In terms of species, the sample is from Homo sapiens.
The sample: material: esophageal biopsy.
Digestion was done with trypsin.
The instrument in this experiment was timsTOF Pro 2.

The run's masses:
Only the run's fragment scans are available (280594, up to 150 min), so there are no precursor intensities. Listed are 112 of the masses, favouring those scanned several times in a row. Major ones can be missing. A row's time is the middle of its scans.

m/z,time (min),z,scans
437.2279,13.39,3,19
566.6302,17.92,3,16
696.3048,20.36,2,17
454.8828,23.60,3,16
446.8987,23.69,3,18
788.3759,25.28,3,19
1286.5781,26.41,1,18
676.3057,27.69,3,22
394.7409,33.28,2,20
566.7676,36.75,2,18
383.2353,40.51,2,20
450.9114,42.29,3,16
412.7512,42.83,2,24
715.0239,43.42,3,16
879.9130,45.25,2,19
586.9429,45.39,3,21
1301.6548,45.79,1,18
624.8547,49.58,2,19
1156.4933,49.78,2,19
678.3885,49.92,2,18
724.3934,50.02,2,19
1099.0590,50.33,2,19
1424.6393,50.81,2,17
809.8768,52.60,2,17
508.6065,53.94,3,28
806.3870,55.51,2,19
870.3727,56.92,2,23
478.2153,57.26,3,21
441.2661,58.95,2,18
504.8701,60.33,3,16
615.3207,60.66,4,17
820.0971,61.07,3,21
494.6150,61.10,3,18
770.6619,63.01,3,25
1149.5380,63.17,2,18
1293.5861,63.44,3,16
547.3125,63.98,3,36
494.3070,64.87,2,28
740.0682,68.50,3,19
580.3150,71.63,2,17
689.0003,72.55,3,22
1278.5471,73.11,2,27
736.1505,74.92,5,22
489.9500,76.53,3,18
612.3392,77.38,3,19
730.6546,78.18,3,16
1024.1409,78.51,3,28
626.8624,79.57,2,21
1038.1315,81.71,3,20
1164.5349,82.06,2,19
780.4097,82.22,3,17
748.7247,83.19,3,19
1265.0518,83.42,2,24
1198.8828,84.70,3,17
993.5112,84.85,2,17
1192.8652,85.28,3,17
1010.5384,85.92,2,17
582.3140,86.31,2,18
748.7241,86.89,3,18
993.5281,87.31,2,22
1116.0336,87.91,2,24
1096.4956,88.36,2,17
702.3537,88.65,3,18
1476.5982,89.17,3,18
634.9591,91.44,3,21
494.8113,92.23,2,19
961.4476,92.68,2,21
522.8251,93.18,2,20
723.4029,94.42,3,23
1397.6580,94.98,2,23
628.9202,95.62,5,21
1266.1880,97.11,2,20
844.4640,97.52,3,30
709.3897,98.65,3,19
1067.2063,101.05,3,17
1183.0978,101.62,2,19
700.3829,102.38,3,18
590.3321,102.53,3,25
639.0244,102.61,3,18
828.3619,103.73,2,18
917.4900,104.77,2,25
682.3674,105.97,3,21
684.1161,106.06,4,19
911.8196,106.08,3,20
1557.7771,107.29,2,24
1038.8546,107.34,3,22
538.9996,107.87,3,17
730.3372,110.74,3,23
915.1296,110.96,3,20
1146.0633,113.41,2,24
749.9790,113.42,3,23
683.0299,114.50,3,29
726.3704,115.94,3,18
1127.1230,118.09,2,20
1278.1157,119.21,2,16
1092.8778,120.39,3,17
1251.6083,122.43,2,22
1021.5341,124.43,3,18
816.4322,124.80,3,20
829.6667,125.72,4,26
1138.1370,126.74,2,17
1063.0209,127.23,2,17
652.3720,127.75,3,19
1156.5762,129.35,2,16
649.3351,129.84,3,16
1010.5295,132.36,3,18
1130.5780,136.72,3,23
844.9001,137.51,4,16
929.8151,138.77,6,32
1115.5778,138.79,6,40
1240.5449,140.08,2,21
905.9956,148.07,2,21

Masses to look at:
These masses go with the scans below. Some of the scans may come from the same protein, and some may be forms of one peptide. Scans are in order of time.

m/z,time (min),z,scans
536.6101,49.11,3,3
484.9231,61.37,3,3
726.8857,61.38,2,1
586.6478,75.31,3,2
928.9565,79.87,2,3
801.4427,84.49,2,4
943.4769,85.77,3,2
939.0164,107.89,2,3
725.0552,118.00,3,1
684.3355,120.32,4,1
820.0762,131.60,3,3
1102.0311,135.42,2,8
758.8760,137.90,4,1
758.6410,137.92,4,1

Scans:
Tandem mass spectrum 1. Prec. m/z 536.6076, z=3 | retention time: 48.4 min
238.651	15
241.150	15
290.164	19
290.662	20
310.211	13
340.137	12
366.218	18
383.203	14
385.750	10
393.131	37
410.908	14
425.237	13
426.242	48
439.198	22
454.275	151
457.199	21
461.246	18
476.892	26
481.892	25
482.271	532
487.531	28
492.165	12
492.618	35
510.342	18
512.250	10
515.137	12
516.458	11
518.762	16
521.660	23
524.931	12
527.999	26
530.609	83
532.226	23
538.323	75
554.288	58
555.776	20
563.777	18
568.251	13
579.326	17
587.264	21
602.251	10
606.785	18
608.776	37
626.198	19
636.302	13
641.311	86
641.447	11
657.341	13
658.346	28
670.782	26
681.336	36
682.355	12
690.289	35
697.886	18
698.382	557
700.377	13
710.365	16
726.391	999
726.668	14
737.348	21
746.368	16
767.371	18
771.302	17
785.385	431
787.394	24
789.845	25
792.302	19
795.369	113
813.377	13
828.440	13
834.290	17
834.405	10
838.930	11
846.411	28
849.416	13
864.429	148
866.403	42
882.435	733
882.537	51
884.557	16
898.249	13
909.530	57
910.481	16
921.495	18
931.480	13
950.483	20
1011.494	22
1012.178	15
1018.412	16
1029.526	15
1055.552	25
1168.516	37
Assigned peaks: 426.242 [y4], 785.385 [y9], 882.435 [y10], 1029.526 [y11], 563.777 [y12(2+)], 383.203 [b3], 482.271 [b4], 579.326 [b5], 290.164 [b5(2+)], 726.391 [b6], 910.481 [b8], 681.336 [y8-17], 767.371 [y9-18], 864.429 [y10-18], 1011.494 [y11-18], 950.483 [b9-17], 518.762 [b10-18(2+)], 554.288 [b11-18(2+)], 454.275 [a4], 530.609 [prec-18(3+)], 457.199 [internal PSGSAG]
Call: REPVPFPSGSAGPGPR
Probability correct: 0.90
Could also be: none

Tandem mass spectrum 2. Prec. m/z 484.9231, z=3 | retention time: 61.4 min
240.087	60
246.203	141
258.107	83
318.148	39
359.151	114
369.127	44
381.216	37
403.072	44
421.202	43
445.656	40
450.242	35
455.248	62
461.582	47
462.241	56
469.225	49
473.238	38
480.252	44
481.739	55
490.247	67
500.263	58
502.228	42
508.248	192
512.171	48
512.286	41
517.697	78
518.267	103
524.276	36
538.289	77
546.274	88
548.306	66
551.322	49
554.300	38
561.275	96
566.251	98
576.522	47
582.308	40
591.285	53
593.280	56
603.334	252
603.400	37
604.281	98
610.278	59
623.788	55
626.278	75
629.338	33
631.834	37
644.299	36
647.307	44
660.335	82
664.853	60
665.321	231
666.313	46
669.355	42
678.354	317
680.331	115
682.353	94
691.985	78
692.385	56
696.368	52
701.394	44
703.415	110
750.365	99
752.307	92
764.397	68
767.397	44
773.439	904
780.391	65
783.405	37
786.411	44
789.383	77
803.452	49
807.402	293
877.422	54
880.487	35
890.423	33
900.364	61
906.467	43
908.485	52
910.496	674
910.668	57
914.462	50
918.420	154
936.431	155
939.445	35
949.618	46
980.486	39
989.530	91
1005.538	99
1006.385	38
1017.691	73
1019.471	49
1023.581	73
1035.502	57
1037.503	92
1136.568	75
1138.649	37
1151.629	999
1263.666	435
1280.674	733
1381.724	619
Assigned peaks: 603.334 [y5], 773.439 [y7], 910.496 [y8], 1023.581 [y9], 512.286 [y9(2+)], 1151.629 [y11], 1280.674 [y12], 1381.724 [y13], 359.151 [b4], 680.331 [b7], 490.247 [b10(2+)], 1263.666 [y12-17], 631.834 [y12-18(2+)], 682.353 [y13-18(2+)], 258.107 [internal EGA]
Call: ATEGAIHAVEEVVK
Probability correct: 0.99
Could also be: none

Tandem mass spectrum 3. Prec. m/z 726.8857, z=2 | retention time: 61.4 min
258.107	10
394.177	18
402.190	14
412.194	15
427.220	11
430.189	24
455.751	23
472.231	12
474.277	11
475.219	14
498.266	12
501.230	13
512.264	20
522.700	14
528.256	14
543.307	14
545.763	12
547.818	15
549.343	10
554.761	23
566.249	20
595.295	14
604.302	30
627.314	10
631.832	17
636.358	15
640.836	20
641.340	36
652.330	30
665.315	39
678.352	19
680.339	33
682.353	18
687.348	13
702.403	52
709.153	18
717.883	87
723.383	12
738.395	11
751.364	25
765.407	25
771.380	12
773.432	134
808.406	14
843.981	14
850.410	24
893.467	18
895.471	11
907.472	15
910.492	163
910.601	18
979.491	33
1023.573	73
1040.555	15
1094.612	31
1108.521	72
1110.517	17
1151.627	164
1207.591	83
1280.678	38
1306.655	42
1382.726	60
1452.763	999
Same neutral mass as scan 2, at another charge and at about the same time. The peaks in common include that scan's b7, y7, y8, y9, y11 and y12.
Assigned peaks: 702.403 [y6], 773.432 [y7], 910.492 [y8], 455.751 [y8(2+)], 1023.573 [y9], 1094.612 [y10], 547.818 [y10(2+)], 1151.627 [y11], 1280.678 [y12], 640.836 [y12(2+)], 430.189 [b5], 680.339 [b7], 751.364 [b8], 979.491 [b10], 1108.521 [b11], 554.761 [b11(2+)], 1207.591 [b12], 604.302 [b12(2+)], 1306.655 [b13], 893.467 [y8-17], 631.832 [y12-18(2+)], 682.353 [y13-18(2+)], 545.763 [b11-18(2+)], 595.295 [b12-18(2+)], 717.883 [prec-18(2+)], 1452.763 [prec], 258.107 [internal EGA]
Call: ATEGAIHAVEEVVK
Probability correct: 0.99
Could also be: none

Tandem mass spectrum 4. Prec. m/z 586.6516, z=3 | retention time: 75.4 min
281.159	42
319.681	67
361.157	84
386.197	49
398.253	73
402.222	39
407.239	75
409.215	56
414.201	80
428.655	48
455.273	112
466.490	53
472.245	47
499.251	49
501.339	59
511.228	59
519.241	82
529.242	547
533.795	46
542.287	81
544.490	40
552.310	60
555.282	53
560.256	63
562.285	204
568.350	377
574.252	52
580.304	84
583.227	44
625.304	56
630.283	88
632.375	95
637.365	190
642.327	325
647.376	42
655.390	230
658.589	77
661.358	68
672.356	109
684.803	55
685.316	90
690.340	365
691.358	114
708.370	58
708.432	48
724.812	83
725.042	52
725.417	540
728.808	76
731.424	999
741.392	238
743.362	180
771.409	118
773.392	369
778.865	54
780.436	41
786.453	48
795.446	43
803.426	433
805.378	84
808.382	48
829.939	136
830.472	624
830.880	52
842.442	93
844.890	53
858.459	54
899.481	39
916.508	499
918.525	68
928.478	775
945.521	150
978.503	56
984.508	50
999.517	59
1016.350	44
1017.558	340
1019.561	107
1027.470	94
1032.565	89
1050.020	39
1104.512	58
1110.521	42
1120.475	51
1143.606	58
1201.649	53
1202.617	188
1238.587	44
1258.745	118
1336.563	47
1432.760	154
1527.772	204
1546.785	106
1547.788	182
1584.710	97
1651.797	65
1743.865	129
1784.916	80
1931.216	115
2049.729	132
Assigned peaks: 501.339 [y4], 731.424 [y6], 945.521 [y8], 1032.565 [y9], 552.310 [y10(2+)], 398.253 [b3], 455.273 [b4], 568.350 [b5], 655.390 [b6], 407.239 [b8(2+)], 928.478 [b9], 672.356 [y13-17(2+)], 319.681 [b6-17(2+)], 795.446 [b8-18], 741.392 [b14-17(2+)]
Call: RLQGLSASDVTEQIIK
Probability correct: 0.90
Could also be: none

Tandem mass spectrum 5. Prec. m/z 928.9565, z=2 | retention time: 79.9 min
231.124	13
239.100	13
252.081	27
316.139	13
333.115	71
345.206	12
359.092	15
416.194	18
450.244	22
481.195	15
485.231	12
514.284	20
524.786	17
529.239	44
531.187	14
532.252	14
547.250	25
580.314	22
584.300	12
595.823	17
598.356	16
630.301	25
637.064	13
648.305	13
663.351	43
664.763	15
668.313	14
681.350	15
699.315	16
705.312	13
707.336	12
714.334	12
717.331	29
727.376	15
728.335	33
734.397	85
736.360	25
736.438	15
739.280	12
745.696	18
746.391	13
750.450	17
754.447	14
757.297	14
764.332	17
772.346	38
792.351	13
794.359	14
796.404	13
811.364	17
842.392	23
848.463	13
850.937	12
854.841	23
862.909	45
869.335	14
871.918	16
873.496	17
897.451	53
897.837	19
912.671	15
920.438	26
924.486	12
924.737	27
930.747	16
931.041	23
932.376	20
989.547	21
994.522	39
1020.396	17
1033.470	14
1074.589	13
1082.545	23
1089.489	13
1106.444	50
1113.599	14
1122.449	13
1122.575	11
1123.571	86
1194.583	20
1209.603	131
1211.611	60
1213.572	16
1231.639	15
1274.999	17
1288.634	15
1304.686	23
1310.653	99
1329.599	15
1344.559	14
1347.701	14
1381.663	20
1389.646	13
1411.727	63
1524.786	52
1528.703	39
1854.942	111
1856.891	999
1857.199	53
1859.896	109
Assigned peaks: 450.244 [y3], 663.351 [y5], 734.397 [y6], 994.522 [y8], 1122.575 [y10], 1209.603 [y11], 1310.653 [y12], 1411.727 [y13], 1524.786 [y14], 547.250 [b5], 648.305 [b6], 792.351 [b8], 1347.701 [y13-64], 529.239 [b5-18], 584.300 [b6-64], 630.301 [b6-18], 717.331 [b7-18], 1389.646 [b14-18], 920.438 [prec-17(2+)], 1856.891 [prec]
Call: M(ox)GQLTTSGAM(ox)LANVFQR
Probability correct: 0.99
Could also be: none

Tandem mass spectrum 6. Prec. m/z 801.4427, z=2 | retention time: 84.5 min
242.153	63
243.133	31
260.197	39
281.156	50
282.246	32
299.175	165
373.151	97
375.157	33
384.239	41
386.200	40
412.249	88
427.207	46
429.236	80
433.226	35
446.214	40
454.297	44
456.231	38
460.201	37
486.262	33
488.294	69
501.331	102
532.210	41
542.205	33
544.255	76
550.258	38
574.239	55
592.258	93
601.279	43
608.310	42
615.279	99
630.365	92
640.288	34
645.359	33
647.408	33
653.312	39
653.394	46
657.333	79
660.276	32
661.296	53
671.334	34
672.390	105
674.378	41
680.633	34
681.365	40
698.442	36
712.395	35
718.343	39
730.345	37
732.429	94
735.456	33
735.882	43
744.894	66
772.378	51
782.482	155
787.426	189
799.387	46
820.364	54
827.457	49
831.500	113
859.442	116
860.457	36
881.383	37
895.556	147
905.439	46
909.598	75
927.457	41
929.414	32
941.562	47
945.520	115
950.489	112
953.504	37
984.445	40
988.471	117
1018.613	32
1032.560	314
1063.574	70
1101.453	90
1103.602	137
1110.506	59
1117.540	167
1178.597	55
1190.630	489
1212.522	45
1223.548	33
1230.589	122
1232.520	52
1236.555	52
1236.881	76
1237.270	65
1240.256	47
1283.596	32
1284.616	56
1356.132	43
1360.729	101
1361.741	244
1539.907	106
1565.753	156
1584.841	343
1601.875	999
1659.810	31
Compared with scan 4, the neutral mass is about 156.06 Da lighter. Recurring here: scan 4's y4, y8 and y9.
Assigned peaks: 260.197 [y2], 501.331 [y4], 945.520 [y8], 1032.560 [y9], 1103.602 [y10], 1190.630 [y11], 1360.729 [y13], 744.894 [y14(2+)], 242.153 [b2], 299.175 [b3], 412.249 [b4], 772.378 [b8], 735.882 [y14-18(2+)], 281.156 [b3-18], 1601.875 [prec], 386.200 [internal QGLS]
Call: LQGLSASDVTEQIIK
Probability correct: 0.99
Could also be: none

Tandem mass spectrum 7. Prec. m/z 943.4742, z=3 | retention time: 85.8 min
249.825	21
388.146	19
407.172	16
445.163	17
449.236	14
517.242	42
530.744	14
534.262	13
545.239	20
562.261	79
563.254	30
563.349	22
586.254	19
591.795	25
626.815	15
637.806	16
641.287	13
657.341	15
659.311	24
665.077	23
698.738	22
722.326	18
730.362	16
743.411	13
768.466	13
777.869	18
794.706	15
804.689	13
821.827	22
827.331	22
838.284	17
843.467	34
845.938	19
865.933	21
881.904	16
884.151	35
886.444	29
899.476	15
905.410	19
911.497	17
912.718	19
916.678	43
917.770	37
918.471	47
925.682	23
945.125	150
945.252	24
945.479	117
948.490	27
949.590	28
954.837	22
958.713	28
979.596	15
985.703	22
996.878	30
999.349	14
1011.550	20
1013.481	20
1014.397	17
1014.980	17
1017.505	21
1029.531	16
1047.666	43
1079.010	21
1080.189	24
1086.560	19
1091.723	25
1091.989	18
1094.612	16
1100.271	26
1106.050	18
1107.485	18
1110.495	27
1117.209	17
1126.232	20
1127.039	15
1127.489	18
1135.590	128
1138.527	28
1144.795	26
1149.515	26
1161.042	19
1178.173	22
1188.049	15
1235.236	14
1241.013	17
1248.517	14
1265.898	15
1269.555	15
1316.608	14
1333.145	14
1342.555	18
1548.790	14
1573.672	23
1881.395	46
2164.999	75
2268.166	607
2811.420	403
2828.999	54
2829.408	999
Assigned peaks: none made
Call: no confident match

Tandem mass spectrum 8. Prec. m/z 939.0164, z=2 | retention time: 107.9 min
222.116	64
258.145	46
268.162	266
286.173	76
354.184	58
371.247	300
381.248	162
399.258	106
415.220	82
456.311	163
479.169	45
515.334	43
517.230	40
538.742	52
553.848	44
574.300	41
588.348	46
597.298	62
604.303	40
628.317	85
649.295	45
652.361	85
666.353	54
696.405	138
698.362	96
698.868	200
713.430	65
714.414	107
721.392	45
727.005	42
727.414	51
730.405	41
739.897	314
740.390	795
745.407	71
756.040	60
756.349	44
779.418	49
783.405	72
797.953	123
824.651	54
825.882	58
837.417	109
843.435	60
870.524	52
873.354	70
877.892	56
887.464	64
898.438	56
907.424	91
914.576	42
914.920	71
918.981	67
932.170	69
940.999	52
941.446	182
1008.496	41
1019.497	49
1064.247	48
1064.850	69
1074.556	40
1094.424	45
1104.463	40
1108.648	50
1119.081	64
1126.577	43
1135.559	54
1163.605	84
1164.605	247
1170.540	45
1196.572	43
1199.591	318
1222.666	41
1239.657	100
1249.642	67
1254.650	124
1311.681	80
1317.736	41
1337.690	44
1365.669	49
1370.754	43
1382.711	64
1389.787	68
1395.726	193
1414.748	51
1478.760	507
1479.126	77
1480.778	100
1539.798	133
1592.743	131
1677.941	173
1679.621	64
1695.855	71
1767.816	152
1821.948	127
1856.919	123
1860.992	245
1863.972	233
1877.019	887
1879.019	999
Assigned peaks: 515.334 [y4], 745.407 [y6], 1163.605 [y10], 1478.760 [y13], 739.897 [y13(2+)], 286.173 [b3], 399.258 [b4], 714.414 [b7], 727.414 [y6-18], 268.162 [b3-18], 381.248 [b4-18], 696.405 [b7-18], 1877.019 [prec]
Call: IATIPAFGTIM(ox)ETVIQR
Probability correct: 0.90
Could also be: none

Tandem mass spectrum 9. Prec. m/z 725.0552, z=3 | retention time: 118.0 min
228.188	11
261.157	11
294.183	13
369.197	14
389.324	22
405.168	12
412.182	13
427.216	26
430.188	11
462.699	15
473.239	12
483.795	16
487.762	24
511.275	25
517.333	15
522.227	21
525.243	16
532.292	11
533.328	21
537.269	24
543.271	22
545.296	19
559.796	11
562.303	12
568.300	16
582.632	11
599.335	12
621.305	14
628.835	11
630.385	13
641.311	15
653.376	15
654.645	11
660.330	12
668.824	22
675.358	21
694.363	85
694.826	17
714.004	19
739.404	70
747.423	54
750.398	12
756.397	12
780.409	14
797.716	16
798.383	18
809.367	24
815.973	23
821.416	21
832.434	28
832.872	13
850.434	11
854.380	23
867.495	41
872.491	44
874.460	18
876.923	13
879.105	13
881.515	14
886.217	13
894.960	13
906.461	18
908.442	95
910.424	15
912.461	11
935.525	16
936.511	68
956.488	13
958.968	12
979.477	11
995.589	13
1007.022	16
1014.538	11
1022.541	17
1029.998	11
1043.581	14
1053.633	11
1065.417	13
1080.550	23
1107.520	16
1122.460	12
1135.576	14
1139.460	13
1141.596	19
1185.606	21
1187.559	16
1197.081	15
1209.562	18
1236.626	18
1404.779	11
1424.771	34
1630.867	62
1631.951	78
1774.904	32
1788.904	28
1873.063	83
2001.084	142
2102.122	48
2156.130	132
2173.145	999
Against scan 3, this peptide measures about 720.39 Da heavier. The peaks in common include scan 3's b5 and b10. Moved by the same mass: scan 3's y8 to 1630.867 (y15 here), y12 to 2001.084 (y19 here).
Assigned peaks: 739.404 [y7], 867.495 [y8], 483.795 [y9(2+)], 533.328 [y10(2+)], 747.423 [y14(2+)], 1630.867 [y15], 872.491 [y16(2+)], 936.511 [y18(2+)], 2001.084 [y19], 2102.122 [y20], 430.188 [b5], 543.271 [b6], 850.434 [b9], 979.477 [b10], 1404.779 [y13-18], 412.182 [b5-18], 832.434 [b9-18], 2173.145 [prec]
Call: ATEGAIHAVEEVVKEVVGHAK
Probability correct: 0.99
Could also be: none

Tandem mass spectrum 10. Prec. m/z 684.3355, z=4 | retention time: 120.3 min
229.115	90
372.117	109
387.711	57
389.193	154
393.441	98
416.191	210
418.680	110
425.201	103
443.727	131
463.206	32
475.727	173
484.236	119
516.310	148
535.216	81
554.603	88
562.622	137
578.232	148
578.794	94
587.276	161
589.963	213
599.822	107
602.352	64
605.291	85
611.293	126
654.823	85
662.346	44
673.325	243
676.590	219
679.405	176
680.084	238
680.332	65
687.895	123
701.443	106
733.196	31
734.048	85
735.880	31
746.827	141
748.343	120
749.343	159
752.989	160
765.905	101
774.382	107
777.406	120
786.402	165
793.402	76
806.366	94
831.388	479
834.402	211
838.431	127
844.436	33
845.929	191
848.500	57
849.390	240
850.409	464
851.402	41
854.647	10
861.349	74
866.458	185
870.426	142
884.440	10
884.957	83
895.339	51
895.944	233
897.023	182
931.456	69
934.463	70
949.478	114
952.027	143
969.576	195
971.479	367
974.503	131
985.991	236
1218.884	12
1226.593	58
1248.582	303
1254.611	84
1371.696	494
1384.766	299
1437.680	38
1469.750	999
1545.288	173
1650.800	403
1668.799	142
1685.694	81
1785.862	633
Assigned peaks: 662.346 [y6], 870.426 [y8], 971.479 [y9], 1371.696 [y13], 735.880 [y14(2+)], 786.402 [y15(2+)], 562.622 [y16(3+)], 777.406 [y22(3+)], 748.343 [b6], 849.390 [b7], 425.201 [b7(2+)], 1650.800 [b15], 1668.799 [y16-17], 834.402 [y16-18(2+)], 934.463 [y18-18(2+)], 831.388 [b7-18], 931.456 [b8-17], 673.325 [b12-18(2+)], 680.084 [prec-17(4+)], 680.332 [prec-17(4+) isotope]
Call: M(ox)KEITETVTNTVTN(deam)AITHAAESLDK
Probability correct: 0.35
Could also be: anything else (0.65)

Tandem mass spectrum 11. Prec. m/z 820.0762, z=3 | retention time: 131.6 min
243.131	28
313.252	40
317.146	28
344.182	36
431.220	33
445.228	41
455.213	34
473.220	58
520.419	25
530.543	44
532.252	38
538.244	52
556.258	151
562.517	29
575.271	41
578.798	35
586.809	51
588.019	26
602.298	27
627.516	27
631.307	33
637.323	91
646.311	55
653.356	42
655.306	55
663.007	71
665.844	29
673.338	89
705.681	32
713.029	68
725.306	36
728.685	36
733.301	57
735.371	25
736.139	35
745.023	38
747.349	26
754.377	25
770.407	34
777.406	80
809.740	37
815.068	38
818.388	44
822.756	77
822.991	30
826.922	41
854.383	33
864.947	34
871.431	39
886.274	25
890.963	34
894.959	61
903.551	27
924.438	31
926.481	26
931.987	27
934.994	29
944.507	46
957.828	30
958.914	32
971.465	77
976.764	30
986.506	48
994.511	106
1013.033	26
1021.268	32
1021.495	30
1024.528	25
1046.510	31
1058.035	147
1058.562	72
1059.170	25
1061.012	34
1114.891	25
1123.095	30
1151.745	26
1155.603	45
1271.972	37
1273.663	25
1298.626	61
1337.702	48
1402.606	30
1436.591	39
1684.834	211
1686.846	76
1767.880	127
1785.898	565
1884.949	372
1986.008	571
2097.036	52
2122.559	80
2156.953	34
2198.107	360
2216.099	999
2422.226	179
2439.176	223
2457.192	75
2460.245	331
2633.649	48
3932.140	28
Assigned peaks: 971.465 [y9], 1155.603 [y11], 735.371 [y14(2+)], 1684.834 [y16], 1785.898 [y17], 1884.949 [y18], 1986.008 [y19], 1058.035 [y20(2+)], 2216.099 [y21], 243.131 [b2], 344.182 [b3], 473.220 [b4], 673.338 [b6], 445.228 [y4-17], 777.406 [y15-17(2+)], 1767.880 [y17-18], 2097.036 [y20-18], 2198.107 [y21-18], 455.213 [b4-18], 556.258 [b5-18], 317.146 [internal TNT]
Call: EITETVTNTVTNAITHAAESLDK
Probability correct: 0.90
Could also be: none

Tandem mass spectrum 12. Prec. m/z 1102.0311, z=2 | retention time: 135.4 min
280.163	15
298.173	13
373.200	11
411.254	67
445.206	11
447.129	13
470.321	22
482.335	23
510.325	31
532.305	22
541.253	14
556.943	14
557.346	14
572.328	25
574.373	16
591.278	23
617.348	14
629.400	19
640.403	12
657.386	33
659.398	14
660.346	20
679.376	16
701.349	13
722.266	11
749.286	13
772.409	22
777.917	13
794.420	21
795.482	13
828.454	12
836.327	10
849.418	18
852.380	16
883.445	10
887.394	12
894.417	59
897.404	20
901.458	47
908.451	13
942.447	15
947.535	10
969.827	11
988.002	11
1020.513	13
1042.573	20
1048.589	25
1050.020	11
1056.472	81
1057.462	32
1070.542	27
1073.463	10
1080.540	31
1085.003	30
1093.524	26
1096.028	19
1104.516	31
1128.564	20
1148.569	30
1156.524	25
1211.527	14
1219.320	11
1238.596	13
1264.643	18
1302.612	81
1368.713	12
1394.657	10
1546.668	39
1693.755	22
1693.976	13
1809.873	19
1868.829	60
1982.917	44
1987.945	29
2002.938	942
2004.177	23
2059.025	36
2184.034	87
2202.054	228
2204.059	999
Assigned peaks: 532.305 [y6], 679.376 [y7], 794.420 [y8], 1056.472 [y10], 1302.612 [y12], 1546.668 [y14], 1693.755 [y15], 2002.938 [y18], 298.173 [b3], 411.254 [b4], 510.325 [b5], 657.386 [b6], 772.409 [b7], 901.458 [b8], 1238.596 [y12-64], 1050.020 [y19-17(2+)], 280.163 [b3-18], 883.445 [b8-18], 1868.829 [b17-18], 629.400 [a6], 1093.524 [prec-17(2+)], 701.349 [internal PIVFDE]
Call: SLPIVFDEFVDM(ox)DFGTGAVK
Probability correct: 0.99
Could also be: none

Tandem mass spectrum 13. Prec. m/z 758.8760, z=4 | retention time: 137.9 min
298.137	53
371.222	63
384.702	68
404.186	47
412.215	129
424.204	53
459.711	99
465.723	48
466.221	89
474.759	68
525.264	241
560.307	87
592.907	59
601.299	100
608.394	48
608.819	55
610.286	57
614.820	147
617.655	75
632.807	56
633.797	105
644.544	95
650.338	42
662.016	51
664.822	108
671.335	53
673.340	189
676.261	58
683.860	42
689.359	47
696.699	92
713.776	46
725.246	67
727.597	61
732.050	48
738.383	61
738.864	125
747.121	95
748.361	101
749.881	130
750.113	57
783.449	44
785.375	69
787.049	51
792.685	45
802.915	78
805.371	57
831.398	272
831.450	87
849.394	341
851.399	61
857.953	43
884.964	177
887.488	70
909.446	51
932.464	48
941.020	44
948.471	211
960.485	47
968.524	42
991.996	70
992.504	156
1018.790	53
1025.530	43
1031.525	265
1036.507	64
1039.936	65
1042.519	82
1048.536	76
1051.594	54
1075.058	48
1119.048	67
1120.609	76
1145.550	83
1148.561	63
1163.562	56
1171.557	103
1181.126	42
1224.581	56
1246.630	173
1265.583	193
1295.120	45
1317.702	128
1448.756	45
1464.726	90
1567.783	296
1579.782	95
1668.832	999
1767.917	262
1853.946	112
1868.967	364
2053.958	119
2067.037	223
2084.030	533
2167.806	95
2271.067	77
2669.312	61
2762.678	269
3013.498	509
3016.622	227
Assigned peaks: 560.307 [y5], 960.485 [y9], 1031.525 [y10], 884.964 [y17(2+)], 992.504 [y19(2+)], 662.016 [y19(3+)], 748.361 [b6], 849.394 [b7], 948.471 [b8], 525.264 [b9(2+)], 1163.562 [b10], 632.807 [b11(2+)], 1464.726 [b13], 1579.782 [b14], 2067.037 [y20-18], 601.299 [b5-18], 831.398 [b7-18], 466.221 [b8-17(2+)], 1145.550 [b10-18], 673.340 [b12-18(2+)], 1171.557 [b22-18(2+)]
Call: M(ox)KEITETVTNTVTN(deam)AITHAAESLDKLGQ
Probability correct: 0.45
Could also be: M(ox)KEITETVTNTVTNAITHAAESLDKLGQ with an M+1 precursor (0.35); anything else (0.20)

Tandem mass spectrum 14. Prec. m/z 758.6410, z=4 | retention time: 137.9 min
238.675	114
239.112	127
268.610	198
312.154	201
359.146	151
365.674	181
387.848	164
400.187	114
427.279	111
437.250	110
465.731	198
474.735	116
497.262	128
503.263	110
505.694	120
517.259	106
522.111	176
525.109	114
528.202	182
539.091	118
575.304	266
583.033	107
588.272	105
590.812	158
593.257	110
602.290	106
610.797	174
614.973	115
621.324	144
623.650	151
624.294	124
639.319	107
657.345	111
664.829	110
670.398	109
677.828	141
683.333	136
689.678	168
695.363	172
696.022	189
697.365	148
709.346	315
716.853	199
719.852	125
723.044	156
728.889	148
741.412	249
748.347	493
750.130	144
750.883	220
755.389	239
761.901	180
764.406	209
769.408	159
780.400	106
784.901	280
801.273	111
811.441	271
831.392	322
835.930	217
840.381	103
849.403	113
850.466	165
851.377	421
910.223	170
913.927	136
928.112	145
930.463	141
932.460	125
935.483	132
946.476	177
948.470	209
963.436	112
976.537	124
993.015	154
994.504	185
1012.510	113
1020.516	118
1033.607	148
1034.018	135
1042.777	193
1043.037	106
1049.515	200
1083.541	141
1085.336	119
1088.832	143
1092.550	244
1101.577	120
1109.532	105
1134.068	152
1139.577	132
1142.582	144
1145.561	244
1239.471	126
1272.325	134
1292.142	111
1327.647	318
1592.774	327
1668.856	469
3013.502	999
Assigned peaks: 1668.856 [y16], 623.650 [y18(3+)], 695.363 [y20(3+)], 1142.582 [y22(2+)], 748.347 [b6], 849.403 [b7], 948.470 [b8], 474.735 [b8(2+)], 1049.515 [b9], 932.460 [b17(2+)], 1034.018 [y20-17(2+)], 1083.541 [y21-17(2+)], 1134.068 [y22-17(2+)], 602.290 [b5-17], 365.674 [b6-18(2+)], 831.392 [b7-18], 930.463 [b8-18], 465.731 [b8-18(2+)], 1145.561 [b10-18], 624.294 [b11-17(2+)]
Call: M(ox)KEITETVTNTVTNAITHAAESLDKLGQ
Probability correct: 0.90
Could also be: none

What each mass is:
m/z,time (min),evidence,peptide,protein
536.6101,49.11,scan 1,REPVPFPSGSAGPGPR,MBD2
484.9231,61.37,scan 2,ATEGAIHAVEEVVK,FAM25A
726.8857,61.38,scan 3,ATEGAIHAVEEVVK,FAM25A
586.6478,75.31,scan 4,RLQGLSASDVTEQIIK,MBD2
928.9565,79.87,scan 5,M(ox)GQLTTSGAM(ox)LANVFQR,RELCH
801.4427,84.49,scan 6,LQGLSASDVTEQIIK,MBD2
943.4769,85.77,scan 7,unknown,-
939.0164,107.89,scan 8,IATIPAFGTIM(ox)ETVIQR,RELCH
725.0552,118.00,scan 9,ATEGAIHAVEEVVKEVVGHAK,FAM25A
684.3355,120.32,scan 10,M(ox)KEITETVTNTVTN(deam)AITHAAESLDK (only a guess),"FAM25A, if the peptide is right"
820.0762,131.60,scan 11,EITETVTNTVTNAITHAAESLDK,FAM25A
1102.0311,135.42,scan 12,SLPIVFDEFVDM(ox)DFGTGAVK,VARS1
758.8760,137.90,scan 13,M(ox)KEITETVTNTVTN(deam)AITHAAESLDKLGQ (modification uncertain),FAM25A
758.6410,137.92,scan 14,M(ox)KEITETVTNTVTNAITHAAESLDKLGQ,FAM25A

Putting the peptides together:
- Scans 1, 4 and 6: 3 peptides of Methyl-CpG-binding domain protein 2 (MBD2, Q9UBB5). These scans cover residues 124-139 and 286-301 of its 411 residues.
- Scans 2, 3, 9, 11, 13 and 14: 4 peptides of Protein FAM25A (FAM25A, B3EWG3). These scans cover residues 20-40 and 62-89 of its 89 residues. Scan 10 may belong here too.
- Scans 5 and 8: 2 peptides of RAB11-binding protein RELCH (RELCH, Q9P260). These scans cover residues 1021-1037 and 1198-1214 of its 1216 residues.